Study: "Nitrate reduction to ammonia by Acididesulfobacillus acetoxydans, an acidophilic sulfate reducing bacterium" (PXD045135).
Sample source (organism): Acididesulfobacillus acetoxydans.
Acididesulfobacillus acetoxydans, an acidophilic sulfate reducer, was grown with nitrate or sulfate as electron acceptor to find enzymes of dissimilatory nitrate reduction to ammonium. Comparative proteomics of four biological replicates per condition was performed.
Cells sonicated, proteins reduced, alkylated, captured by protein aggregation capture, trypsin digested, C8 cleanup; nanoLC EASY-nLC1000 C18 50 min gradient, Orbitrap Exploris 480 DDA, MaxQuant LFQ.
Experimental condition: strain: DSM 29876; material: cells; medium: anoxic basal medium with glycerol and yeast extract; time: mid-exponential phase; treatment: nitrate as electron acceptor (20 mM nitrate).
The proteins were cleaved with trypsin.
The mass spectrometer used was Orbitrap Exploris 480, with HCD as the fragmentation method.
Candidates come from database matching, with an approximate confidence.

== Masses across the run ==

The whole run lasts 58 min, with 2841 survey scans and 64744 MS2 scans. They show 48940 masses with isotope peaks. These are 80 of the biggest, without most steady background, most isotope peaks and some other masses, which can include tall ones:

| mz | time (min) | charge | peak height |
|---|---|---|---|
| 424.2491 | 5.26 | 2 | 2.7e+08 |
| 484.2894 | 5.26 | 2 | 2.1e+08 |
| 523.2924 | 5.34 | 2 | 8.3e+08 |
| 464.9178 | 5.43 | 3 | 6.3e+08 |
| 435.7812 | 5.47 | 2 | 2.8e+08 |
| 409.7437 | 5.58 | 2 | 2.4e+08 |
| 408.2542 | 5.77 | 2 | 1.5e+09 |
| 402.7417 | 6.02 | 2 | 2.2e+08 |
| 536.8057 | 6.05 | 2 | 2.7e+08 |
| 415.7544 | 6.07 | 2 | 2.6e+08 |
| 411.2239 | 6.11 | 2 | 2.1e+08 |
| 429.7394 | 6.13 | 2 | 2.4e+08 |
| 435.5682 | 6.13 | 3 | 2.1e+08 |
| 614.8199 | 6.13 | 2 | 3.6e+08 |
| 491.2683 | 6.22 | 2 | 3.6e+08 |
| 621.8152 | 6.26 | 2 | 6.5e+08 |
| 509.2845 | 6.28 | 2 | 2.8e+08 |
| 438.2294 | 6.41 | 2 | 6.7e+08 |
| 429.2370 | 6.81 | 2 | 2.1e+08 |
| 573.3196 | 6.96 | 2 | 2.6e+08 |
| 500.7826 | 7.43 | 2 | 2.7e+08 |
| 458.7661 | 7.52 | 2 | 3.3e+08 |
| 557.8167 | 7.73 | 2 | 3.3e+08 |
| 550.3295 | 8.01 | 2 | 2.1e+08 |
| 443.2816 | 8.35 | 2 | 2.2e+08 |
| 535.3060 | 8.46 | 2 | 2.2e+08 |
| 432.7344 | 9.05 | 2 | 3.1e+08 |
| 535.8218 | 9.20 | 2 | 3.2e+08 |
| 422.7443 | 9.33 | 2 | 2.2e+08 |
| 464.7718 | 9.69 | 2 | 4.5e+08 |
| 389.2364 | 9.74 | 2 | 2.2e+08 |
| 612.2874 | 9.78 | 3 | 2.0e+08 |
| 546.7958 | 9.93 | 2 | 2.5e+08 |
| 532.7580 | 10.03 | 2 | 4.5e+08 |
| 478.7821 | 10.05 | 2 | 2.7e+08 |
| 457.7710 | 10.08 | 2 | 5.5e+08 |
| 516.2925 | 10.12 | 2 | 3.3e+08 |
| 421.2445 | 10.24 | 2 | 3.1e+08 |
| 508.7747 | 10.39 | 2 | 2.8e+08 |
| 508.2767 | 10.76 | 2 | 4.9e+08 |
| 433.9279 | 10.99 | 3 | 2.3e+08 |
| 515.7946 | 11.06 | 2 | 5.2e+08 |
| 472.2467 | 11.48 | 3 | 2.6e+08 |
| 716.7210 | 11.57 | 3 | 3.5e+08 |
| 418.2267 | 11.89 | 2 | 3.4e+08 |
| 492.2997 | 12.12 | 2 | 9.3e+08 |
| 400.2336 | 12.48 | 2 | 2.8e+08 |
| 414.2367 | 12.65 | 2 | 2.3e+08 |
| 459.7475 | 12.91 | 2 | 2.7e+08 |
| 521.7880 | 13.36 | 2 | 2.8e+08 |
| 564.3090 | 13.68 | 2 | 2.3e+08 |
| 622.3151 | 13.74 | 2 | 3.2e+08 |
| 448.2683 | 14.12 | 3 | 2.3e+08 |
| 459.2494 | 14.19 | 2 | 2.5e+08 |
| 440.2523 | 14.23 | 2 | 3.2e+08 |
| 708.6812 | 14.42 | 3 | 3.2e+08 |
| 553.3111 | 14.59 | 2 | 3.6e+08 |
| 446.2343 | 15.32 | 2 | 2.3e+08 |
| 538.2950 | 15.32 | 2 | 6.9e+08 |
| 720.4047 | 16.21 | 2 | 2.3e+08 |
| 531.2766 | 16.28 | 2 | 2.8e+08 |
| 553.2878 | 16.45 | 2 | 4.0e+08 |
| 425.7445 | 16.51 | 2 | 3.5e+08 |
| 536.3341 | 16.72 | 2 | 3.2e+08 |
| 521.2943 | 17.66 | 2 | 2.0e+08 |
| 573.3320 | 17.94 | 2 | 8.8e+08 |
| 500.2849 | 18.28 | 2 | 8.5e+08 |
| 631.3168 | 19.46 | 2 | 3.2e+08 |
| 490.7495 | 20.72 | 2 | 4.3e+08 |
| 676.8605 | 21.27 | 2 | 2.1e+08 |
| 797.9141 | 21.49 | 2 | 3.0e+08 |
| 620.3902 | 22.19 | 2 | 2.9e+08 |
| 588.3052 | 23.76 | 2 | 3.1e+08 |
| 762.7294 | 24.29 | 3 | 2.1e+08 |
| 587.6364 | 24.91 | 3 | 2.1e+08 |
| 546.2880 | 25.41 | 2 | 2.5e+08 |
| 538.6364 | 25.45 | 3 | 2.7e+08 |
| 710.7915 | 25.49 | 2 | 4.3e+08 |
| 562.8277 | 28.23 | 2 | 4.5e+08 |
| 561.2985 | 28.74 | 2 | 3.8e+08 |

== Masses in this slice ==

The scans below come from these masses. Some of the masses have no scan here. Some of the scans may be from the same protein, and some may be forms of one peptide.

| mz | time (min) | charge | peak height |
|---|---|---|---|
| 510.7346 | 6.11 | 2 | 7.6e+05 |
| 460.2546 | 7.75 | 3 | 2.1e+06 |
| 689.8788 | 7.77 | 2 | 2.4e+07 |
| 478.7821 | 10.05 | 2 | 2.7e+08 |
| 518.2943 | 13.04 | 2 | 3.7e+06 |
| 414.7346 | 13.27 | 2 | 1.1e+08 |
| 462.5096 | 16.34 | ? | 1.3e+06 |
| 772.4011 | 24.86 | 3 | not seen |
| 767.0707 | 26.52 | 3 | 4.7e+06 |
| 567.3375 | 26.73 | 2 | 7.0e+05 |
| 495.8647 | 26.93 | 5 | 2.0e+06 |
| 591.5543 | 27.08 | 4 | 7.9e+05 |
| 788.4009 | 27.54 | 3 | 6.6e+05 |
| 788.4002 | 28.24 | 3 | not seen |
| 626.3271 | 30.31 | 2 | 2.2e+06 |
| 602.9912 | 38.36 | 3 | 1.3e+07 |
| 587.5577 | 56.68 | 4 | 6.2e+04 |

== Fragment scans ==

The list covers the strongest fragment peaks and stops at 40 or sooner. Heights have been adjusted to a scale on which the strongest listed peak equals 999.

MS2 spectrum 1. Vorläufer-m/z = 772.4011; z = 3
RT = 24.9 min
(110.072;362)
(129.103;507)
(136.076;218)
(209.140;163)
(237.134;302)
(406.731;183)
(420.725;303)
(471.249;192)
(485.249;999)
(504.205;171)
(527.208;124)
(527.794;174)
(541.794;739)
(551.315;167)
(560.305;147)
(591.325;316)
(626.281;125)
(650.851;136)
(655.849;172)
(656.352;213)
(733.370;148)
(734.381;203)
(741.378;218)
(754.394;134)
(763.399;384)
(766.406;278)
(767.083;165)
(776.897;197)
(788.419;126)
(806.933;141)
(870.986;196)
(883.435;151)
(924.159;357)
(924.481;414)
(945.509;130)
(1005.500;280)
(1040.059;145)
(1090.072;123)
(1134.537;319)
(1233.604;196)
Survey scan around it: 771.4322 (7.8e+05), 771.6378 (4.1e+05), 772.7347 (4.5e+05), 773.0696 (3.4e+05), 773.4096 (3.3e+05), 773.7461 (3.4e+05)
Explained peaks: y4 = 551.315, y6 = 763.399, y9 = 1005.500, y10 = 1134.537, y11 = 1233.604, b2 = 237.134, b7(2+) = 420.725, b8(2+) = 485.249, b9(2+) = 541.794, b10(2+) = 591.325, b11(2+) = 655.849, b13(2+) = 741.378, b14(2+) = 776.897, y1-H2O = 129.103, a2 = 209.140, internal PDYQ = 504.205, imm H = 110.072, imm Y = 136.076, b11(2+) isotope = 656.352
Assignment: HVLH(+15.99)TVHELVEGNAPDYQIK
Match confidence: 20%
Also possible: HVLHTVH(+15.99)ELVEGNAPDYQIK 20%
The fragments leave the site open.
Source protein: Carbon monoxide dehydrogenase (DEACI_1305, A0A8S0WZ83), if the peptide is right

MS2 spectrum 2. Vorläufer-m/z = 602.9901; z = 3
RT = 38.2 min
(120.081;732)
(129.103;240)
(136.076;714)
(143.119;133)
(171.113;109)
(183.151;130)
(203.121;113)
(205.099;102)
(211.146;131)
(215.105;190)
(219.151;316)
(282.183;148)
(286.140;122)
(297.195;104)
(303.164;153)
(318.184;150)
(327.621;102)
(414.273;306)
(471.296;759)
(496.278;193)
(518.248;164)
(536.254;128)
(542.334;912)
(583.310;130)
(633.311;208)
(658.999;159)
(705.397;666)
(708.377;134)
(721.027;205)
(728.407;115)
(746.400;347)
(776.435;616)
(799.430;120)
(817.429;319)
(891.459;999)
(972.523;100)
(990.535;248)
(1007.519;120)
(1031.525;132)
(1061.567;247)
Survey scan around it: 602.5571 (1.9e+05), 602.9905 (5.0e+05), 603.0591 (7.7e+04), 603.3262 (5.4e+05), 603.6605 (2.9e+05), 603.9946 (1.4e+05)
Explained peaks: y4 = 414.273, y5 = 471.296, y6 = 542.334, y7 = 705.397, y8 = 776.435, y9 = 891.459, y10 = 990.535, y11 = 1061.567, b2 = 205.099, b3 = 318.184, b5 = 536.254, b6 = 633.311, b7 = 746.400, b8 = 817.429, b10 = 1031.525, y1-H2O = 129.103, y10-H2O = 972.523, b5-H2O = 518.248, b8-H2O = 799.430, internal GL-CO = 143.119, internal GL = 171.113, internal PL-CO = 183.151, internal PL = 211.146, internal VD = 215.105, internal PLA = 282.183, internal AVD = 286.140, internal PLAVD = 496.278, imm F = 120.081, imm Y = 136.076
Assignment: FGLMSPLAVDAYAGPGLK
Match confidence: 99%
Source protein: Carbon monoxide dehydrogenase (DEACI_1305, A0A8S0WZ83)

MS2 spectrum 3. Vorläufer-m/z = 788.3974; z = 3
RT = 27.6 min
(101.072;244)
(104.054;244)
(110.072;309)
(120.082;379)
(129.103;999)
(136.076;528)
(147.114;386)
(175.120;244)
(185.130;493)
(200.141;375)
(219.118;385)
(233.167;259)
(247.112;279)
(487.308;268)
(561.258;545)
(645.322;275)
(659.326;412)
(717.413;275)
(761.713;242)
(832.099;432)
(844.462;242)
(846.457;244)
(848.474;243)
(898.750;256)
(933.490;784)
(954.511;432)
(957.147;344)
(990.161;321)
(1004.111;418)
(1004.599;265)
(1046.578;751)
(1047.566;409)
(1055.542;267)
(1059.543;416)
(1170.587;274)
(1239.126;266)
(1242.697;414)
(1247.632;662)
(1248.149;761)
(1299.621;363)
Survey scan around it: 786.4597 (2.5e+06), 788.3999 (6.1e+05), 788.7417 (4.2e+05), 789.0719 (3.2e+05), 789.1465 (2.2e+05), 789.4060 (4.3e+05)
Explained peaks: y1 = 175.120, y7 = 717.413, y8 = 846.457, y9 = 933.490, y10 = 1046.578, y12 = 1242.697, b2 = 247.112, b10(2+) = 561.258, b12-H2O = 1299.621, a2 = 219.118, imm M = 104.054, imm H = 110.072
Assignment: M(+15.99)VNIAMHGHNPVLSEMVVAAAR
Match confidence: 85%
Source protein: Carbon monoxide dehydrogenase (DEACI_1305, A0A8S0WZ83)

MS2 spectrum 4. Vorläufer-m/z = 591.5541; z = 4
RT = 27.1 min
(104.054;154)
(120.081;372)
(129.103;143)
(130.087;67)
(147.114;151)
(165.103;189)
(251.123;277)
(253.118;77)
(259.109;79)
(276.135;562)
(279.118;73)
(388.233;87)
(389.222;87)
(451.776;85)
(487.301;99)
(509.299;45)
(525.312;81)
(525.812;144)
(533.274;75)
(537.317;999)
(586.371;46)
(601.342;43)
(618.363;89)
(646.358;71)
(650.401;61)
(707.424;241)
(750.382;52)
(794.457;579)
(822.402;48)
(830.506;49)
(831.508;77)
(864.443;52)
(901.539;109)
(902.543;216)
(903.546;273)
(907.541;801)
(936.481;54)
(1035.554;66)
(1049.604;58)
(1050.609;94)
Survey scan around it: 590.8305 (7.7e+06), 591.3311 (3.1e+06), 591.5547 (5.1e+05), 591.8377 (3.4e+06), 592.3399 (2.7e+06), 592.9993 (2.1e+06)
Explained peaks: y4 = 388.233, y5 = 487.301, y6 = 586.371, imm M = 104.054
Assignment: MVNIAMHGHNPVLSEM(+15.99)VVAAAR
Match confidence: 35%
Also possible: MVNIAM(+15.99)HGHNPVLSEMVVAAAR 15%; M(+15.99)VNIAMHGHNPVLSEMVVAAAR 10%
The fragments leave the site open.
Source protein: Carbon monoxide dehydrogenase (DEACI_1305, A0A8S0WZ83), if the peptide is right
Further peaks fit a co-eluting peptide: FQLSGIPPAPR (2+, m/z 591.84): b2 = 276.135, b5 = 533.274, y5 = 537.317, b6 = 646.358, y6 = 650.401, y7 = 707.424, y8 = 794.457, y9 = 907.541

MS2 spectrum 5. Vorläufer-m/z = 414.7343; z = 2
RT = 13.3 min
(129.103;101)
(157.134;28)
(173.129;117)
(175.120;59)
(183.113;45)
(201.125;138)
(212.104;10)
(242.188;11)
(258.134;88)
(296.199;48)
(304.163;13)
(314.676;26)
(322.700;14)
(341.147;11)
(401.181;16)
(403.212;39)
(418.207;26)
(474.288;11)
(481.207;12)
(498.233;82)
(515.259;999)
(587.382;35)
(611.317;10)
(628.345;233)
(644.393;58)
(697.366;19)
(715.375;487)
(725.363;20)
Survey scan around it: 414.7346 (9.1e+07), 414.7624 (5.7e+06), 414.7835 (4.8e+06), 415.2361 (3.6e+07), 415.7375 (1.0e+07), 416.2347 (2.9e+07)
Explained peaks: y1 = 175.120, y2 = 304.163, y3 = 418.207, y4 = 515.259, y4(2+) = 258.134, y5 = 628.345, y5(2+) = 314.676, y6 = 715.375, b2 = 201.125, y3-NH3 = 401.181, y4-NH3 = 498.233, y5-NH3 = 611.317, y6-H2O = 697.366, b2-H2O = 183.113, b3-H2O = 296.199, a2 = 173.129, internal PN = 212.104, internal PNE = 341.147
Assignment: ISIPNER
Match confidence: 99%
Source protein: Carbon monoxide dehydrogenase (DEACI_1305, A0A8S0WZ83)

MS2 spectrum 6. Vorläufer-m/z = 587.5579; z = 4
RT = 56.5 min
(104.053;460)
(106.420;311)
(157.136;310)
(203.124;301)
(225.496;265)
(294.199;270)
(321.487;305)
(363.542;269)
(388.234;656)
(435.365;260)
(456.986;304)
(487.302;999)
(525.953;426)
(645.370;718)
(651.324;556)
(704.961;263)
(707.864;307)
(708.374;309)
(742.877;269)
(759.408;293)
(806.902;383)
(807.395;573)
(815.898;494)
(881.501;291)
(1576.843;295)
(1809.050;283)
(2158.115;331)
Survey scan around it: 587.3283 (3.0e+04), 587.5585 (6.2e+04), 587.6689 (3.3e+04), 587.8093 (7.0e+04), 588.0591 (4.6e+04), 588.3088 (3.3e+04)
Explained peaks: y4 = 388.234, y5 = 487.302, b12(2+) = 651.324, b13(2+) = 707.864, b15(2+) = 815.898, b15-H2O(2+) = 806.902, b15-NH3(2+) = 807.395, a2 = 203.124, imm M = 104.053
Assignment: MVNIAMHGHNPVLSEMVVAAAR
Match confidence: 60%
Source protein: Carbon monoxide dehydrogenase (DEACI_1305, A0A8S0WZ83), if the peptide is right

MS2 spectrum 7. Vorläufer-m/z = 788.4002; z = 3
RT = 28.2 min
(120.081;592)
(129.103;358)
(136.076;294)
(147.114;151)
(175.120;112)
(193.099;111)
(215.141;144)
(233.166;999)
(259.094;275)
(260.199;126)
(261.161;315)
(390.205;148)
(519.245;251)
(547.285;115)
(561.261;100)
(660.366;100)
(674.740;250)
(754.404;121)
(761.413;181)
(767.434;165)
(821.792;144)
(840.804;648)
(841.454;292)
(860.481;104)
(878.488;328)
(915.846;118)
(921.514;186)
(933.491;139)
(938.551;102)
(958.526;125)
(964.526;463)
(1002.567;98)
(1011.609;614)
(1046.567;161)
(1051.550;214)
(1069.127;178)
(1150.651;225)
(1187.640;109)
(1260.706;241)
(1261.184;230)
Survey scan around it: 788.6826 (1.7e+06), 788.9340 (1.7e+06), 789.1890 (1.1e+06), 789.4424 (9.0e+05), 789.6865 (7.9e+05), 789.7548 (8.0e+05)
Explained peaks: y1 = 175.120, y9 = 933.491, y10 = 1046.567, b10(2+) = 561.261
Assignment: MVNIAM(+15.99)HGHNPVLSEMVVAAAR
Match confidence: 30%
Also possible: M(+15.99)VNIAMHGHNPVLSEMVVAAAR 30%
The fragments leave the site open.
Source protein: Carbon monoxide dehydrogenase (DEACI_1305, A0A8S0WZ83), if the peptide is right

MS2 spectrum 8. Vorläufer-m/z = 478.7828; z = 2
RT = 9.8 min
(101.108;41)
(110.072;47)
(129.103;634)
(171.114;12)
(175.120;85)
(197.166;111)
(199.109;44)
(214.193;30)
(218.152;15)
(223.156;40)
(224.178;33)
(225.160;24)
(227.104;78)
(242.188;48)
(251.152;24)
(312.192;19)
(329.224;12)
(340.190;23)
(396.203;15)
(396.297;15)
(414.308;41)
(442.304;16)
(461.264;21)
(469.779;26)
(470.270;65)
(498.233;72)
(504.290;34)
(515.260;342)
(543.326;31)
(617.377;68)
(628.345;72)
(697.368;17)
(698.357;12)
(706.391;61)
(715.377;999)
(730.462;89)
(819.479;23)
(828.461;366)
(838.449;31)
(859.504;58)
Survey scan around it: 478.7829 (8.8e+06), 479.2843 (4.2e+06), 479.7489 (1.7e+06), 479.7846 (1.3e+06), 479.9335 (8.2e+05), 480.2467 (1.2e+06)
Relative to scan 5, this peptide measures about 128.10 Da heavier. The peaks in common include that scan's y1, y4, y5 and y6. Shifted by that mass: that scan's b2 to 329.224 (b3 here).
Explained peaks: y1 = 175.120, y4 = 515.260, y5 = 628.345, y6 = 715.377, y7 = 828.461, b2 = 242.188, b3 = 329.224, b4 = 442.304, y4-NH3 = 498.233, y6-H2O = 697.368, y6-NH3 = 698.357, b2-H2O = 224.178, b2-NH3 = 225.160, b3-NH3 = 312.192, a1 = 101.108, a2 = 214.193, a4 = 414.308, p-H2O(2+) = 469.779, p-NH3(2+) = 470.270
Assignment: KISIPNER
Match confidence: 99%
Source protein: Carbon monoxide dehydrogenase (DEACI_1305, A0A8S0WZ83)

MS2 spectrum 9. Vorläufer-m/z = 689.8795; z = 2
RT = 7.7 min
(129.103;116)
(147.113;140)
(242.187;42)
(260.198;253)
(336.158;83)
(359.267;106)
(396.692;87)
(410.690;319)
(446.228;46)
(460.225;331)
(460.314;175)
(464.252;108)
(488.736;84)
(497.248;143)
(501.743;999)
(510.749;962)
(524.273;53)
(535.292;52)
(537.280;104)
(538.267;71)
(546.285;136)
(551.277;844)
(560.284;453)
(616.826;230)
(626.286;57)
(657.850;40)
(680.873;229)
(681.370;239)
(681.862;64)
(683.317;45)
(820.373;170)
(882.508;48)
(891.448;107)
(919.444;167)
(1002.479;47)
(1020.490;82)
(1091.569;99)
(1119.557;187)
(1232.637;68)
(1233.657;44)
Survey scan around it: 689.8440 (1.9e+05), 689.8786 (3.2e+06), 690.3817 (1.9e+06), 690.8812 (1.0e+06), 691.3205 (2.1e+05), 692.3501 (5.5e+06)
Explained peaks: y1 = 147.113, y2 = 260.198, y3 = 359.267, y4 = 460.314, y8 = 882.508, b4 = 497.248, b5 = 626.286, b6 = 683.317, b7 = 820.373, b7(2+) = 410.690, b8 = 919.444, b8(2+) = 460.225, b9 = 1020.490, b9(2+) = 510.749, b10 = 1119.557, b10(2+) = 560.284, b11 = 1232.637, b11(2+) = 616.826, y1-H2O = 129.103, y2-H2O = 242.187, b9-H2O = 1002.479, b9-H2O(2+) = 501.743, b10-H2O(2+) = 551.277, a8 = 891.448, a10 = 1091.569, p-H2O(2+) = 680.873, p-NH3(2+) = 681.370
Assignment: RPQDEGHVTVLK
Match confidence: 99%
Source protein: Carbon monoxide dehydrogenase (DEACI_1305, A0A8S0WZ83)

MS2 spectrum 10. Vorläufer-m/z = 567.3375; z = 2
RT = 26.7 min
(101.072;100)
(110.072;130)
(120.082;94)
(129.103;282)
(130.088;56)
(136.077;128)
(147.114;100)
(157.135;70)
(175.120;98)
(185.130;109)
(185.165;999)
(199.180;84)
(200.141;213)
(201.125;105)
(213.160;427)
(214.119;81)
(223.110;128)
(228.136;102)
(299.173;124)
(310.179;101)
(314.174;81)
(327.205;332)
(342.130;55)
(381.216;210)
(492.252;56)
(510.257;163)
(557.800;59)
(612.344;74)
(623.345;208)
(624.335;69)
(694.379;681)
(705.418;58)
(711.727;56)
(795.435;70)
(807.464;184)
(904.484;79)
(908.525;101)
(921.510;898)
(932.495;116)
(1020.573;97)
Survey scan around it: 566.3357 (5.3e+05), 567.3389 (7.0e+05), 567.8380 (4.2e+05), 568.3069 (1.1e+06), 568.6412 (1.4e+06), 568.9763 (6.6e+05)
Explained peaks: y1 = 147.114, y2 = 310.179, y3 = 381.216, y4 = 510.257, y5 = 623.345, y6 = 694.379, y7 = 807.464, y8 = 921.510, y9 = 1020.573, b2 = 213.160, b3 = 327.205, y1-H2O = 129.103, y1-NH3 = 130.088, y4-H2O = 492.252, y8-NH3 = 904.484, a2 = 185.165, internal IA-CO = 157.135, internal IA = 185.130, internal NI-CO = 200.141, internal VN = 214.119, internal NI = 228.136, internal NIA = 299.173, internal AIE = 314.174, imm Y = 136.077
Assignment: LVNIAIEAYK
Match confidence: 99%
Source protein: Carbon monoxide dehydrogenase (DEACI_1305, A0A8S0WZ83)

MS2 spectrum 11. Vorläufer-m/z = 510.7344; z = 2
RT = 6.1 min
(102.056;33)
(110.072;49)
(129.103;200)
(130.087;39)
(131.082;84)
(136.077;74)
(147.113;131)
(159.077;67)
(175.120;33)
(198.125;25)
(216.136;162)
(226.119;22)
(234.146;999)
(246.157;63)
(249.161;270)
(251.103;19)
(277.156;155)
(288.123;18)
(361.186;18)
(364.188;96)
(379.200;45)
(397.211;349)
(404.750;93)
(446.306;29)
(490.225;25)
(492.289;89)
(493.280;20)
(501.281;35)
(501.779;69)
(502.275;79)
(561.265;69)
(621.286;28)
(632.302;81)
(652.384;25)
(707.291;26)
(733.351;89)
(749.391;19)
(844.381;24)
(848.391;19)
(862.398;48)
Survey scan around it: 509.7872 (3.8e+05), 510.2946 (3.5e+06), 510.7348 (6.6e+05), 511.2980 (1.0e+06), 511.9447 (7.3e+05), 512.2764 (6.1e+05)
Explained peaks: y1 = 175.120, y2 = 246.157, y3 = 361.186, y4 = 490.225, y5 = 561.265, y6 = 632.302, y7 = 733.351, y8 = 862.398, b2 = 159.077, b3 = 288.123, y8-H2O = 844.381, a2 = 131.082, imm E = 102.056
Assignment: SAETAAEDAR
Match confidence: 99%
Source protein: Carbon monoxide dehydrogenase (DEACI_1305, A0A8S0WZ83)

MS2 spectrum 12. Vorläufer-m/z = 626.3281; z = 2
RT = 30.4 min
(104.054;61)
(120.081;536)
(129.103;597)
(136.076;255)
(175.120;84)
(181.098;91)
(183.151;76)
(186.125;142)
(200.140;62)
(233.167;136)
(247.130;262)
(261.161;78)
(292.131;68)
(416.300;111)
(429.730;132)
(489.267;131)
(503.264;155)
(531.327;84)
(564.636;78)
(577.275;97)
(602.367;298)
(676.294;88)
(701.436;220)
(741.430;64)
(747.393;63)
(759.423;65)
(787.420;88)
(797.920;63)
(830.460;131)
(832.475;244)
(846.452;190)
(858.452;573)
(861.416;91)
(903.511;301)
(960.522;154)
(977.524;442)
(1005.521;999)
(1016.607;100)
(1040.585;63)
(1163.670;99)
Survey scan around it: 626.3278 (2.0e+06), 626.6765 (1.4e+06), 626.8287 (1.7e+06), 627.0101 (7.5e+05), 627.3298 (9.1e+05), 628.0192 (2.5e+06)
Explained peaks: y2 = 247.130, y8 = 960.522, b2 = 292.131, b4 = 577.275, b6 = 787.420, b7 = 858.452, b7(2+) = 429.730, b8 = 1005.521, b8(2+) = 503.264, a6 = 759.423, a7 = 830.460, a8 = 977.524, internal FL-CO = 233.167, internal FL = 261.161, imm F = 120.081, imm Y = 136.076
Assignment: YQERPLAFLD
Match confidence: 98%
Source protein: Carbon monoxide dehydrogenase (DEACI_1305, A0A8S0WZ83)

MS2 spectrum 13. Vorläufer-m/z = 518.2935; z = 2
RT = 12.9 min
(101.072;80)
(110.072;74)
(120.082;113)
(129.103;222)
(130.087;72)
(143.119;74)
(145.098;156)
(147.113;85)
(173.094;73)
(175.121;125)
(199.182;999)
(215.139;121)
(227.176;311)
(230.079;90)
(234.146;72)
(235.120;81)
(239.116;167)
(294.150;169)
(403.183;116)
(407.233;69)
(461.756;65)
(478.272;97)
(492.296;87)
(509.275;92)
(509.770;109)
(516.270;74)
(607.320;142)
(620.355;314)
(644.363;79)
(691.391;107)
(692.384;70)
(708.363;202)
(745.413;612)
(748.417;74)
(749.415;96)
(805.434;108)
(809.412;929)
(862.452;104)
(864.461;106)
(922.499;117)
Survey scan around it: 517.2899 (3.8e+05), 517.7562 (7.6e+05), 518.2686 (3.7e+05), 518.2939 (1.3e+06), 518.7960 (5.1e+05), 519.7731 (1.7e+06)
Explained peaks: y1 = 147.113, y2 = 294.150, y3 = 407.233, y4 = 478.272, y5 = 607.320, y6 = 708.363, y7 = 809.412, y8 = 922.499, y8(2+) = 461.756, b2 = 227.176, y1-H2O = 129.103, y1-NH3 = 130.087, y6-CH4SO = 644.363, y7-CH4SO = 745.413, a2 = 199.182, internal IT = 215.139, internal TTEA = 403.183
Assignment: IITTEAIM(+15.99)K
Match confidence: 99%
Source protein: Carbon monoxide dehydrogenase (DEACI_1305, A0A8S0WZ83)
Further peaks fit a co-eluting peptide: GGDGGAGAVAFR (2+, m/z 517.76): y1 = 175.121, b3 = 230.079, y4 = 492.296, y6 = 620.355, y7 = 691.391, y8 = 748.417, y9 = 805.434

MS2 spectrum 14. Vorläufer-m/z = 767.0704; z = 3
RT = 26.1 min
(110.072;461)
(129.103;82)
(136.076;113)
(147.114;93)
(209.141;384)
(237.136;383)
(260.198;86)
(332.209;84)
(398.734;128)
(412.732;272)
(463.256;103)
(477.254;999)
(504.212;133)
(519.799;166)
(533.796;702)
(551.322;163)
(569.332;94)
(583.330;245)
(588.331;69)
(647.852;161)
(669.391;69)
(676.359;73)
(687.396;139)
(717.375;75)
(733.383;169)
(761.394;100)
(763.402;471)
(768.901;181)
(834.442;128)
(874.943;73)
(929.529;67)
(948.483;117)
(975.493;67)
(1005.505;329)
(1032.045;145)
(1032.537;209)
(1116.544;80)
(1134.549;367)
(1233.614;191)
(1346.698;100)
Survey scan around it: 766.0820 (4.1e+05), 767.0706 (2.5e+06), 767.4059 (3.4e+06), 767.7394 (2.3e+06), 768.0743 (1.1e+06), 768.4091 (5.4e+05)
Explained peaks: y1 = 147.114, y2 = 260.198, y4 = 551.322, y6 = 763.402, y7 = 834.442, y8 = 948.483, y9 = 1005.505, y10 = 1134.549, y11 = 1233.614, y12 = 1346.698, y17(2+) = 975.493, y18(2+) = 1032.045, b2 = 237.136, b5 = 588.331, b6 = 687.396, b7(2+) = 412.732, b8(2+) = 477.254, b9(2+) = 533.796, b10(2+) = 583.330, b11(2+) = 647.852, b12(2+) = 676.359, b13(2+) = 733.383, b14(2+) = 768.901, b16(2+) = 874.943, y1-H2O = 129.103, y10-H2O = 1116.544, b3-H2O = 332.209, b6-H2O = 669.391, a2 = 209.141, p-NH3(3+) = 761.394, internal PDYQ = 504.212, imm H = 110.072, imm Y = 136.076
Assignment: HVLHTVHELVEGNAPDYQIK
Match confidence: 99%
Source protein: Carbon monoxide dehydrogenase (DEACI_1305, A0A8S0WZ83)

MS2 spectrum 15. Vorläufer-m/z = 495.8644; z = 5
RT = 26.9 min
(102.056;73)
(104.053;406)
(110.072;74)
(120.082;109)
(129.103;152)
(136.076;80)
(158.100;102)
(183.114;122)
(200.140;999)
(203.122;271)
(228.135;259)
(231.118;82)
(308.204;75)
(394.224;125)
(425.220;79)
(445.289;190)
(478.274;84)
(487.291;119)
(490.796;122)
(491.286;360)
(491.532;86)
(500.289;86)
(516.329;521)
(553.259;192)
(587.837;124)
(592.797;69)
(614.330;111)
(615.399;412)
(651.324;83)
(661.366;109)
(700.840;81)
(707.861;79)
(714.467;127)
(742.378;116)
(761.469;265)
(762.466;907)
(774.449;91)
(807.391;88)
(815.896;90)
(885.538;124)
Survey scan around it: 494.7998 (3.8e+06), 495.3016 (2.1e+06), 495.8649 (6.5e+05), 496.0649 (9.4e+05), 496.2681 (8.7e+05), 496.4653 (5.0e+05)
Explained peaks: y4 = 445.289, y5 = 516.329, y6 = 615.399, y6(2+) = 308.204, y7 = 714.467, y11(2+) = 587.837, b2 = 231.118, b10(2+) = 553.259, b12(2+) = 651.324, b13(2+) = 707.861, b15(2+) = 815.896, y1-H2O = 129.103, b14-H2O(2+) = 742.378, b15-NH3(2+) = 807.391, a2 = 203.122, imm E = 102.056, imm M = 104.053, imm H = 110.072
Assignment: MVNIAMHGHNPVLSEMVVAAARK
Match confidence: 90%
Source protein: Carbon monoxide dehydrogenase (DEACI_1305, A0A8S0WZ83)

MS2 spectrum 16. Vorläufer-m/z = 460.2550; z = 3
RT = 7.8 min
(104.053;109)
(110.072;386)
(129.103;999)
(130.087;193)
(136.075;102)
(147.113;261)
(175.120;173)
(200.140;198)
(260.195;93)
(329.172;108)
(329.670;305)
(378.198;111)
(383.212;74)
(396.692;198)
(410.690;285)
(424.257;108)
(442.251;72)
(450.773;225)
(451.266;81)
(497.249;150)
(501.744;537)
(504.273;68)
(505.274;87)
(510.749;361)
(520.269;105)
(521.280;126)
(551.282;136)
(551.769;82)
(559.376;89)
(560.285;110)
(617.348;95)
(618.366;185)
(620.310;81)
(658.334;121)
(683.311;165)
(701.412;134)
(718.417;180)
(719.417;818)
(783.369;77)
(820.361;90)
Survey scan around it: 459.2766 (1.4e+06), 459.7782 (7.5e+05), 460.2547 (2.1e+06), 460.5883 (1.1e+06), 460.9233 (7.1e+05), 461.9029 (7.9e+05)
Same neutral mass as scan 9, in a different charge state and at about the same time. Shared peaks include scan 9's b4, b6, b7, b7(2+), b9(2+), b10(2+), y1 and y2.
Explained peaks: y1 = 147.113, y2 = 260.195, y5 = 559.376, b4 = 497.249, b6 = 683.311, b7 = 820.361, b7(2+) = 410.690, b9(2+) = 510.749, b10(2+) = 560.285, y1-H2O = 129.103, y1-NH3 = 130.087, b9-H2O(2+) = 501.744, b10-H2O(2+) = 551.282, b10-NH3(2+) = 551.769, imm H = 110.072
Assignment: RPQDEGHVTVLK
Match confidence: 99%
Source protein: Carbon monoxide dehydrogenase (DEACI_1305, A0A8S0WZ83)

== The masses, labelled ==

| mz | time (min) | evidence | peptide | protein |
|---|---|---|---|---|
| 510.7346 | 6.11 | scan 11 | SAETAAEDAR | Carbon monoxide dehydrogenase (A0A8S0WZ83) |
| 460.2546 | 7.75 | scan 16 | RPQDEGHVTVLK | Carbon monoxide dehydrogenase (A0A8S0WZ83) |
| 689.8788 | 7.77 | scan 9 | RPQDEGHVTVLK | Carbon monoxide dehydrogenase (A0A8S0WZ83) |
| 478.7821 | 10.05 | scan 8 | KISIPNER | Carbon monoxide dehydrogenase (A0A8S0WZ83) |
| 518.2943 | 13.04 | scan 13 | IITTEAIM(+15.99)K | Carbon monoxide dehydrogenase (A0A8S0WZ83) |
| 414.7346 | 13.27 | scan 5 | ISIPNER | Carbon monoxide dehydrogenase (A0A8S0WZ83) |
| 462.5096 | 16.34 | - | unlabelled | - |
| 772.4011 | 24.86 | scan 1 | HVLH(+15.99)TVHELVEGNAPDYQIK (only a guess) | Carbon monoxide dehydrogenase (A0A8S0WZ83), if the peptide is right |
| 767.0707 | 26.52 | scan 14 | HVLHTVHELVEGNAPDYQIK | Carbon monoxide dehydrogenase (A0A8S0WZ83) |
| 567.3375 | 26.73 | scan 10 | LVNIAIEAYK | Carbon monoxide dehydrogenase (A0A8S0WZ83) |
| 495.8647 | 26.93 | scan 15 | MVNIAMHGHNPVLSEMVVAAARK | Carbon monoxide dehydrogenase (A0A8S0WZ83) |
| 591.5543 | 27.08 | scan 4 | MVNIAMHGHNPVLSEM(+15.99)VVAAAR (only a guess) | Carbon monoxide dehydrogenase (A0A8S0WZ83), if the peptide is right |
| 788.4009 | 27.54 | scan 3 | M(+15.99)VNIAMHGHNPVLSEMVVAAAR | Carbon monoxide dehydrogenase (A0A8S0WZ83) |
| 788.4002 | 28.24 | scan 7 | MVNIAM(+15.99)HGHNPVLSEMVVAAAR (only a guess) | Carbon monoxide dehydrogenase (A0A8S0WZ83), if the peptide is right |
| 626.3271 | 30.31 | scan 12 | YQERPLAFLD | Carbon monoxide dehydrogenase (A0A8S0WZ83) |
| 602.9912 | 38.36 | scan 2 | FGLMSPLAVDAYAGPGLK | Carbon monoxide dehydrogenase (A0A8S0WZ83) |
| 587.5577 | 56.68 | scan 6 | MVNIAMHGHNPVLSEMVVAAAR (uncertain) | Carbon monoxide dehydrogenase (A0A8S0WZ83), if the peptide is right |

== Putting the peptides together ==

- Scans 2, 3, 5, 8, 9, 10, 11, 12, 13, 14, 15 and 16: 11 peptides of Carbon monoxide dehydrogenase (DEACI_1305, A0A8S0WZ83). These scans cover residues 119-138, 177-186, 274-296, 370-378, 388-397, 399-408, 414-421, 472-483 and 505-522 of its 672 residues. Scans 1, 4, 6 and 7 may belong here too.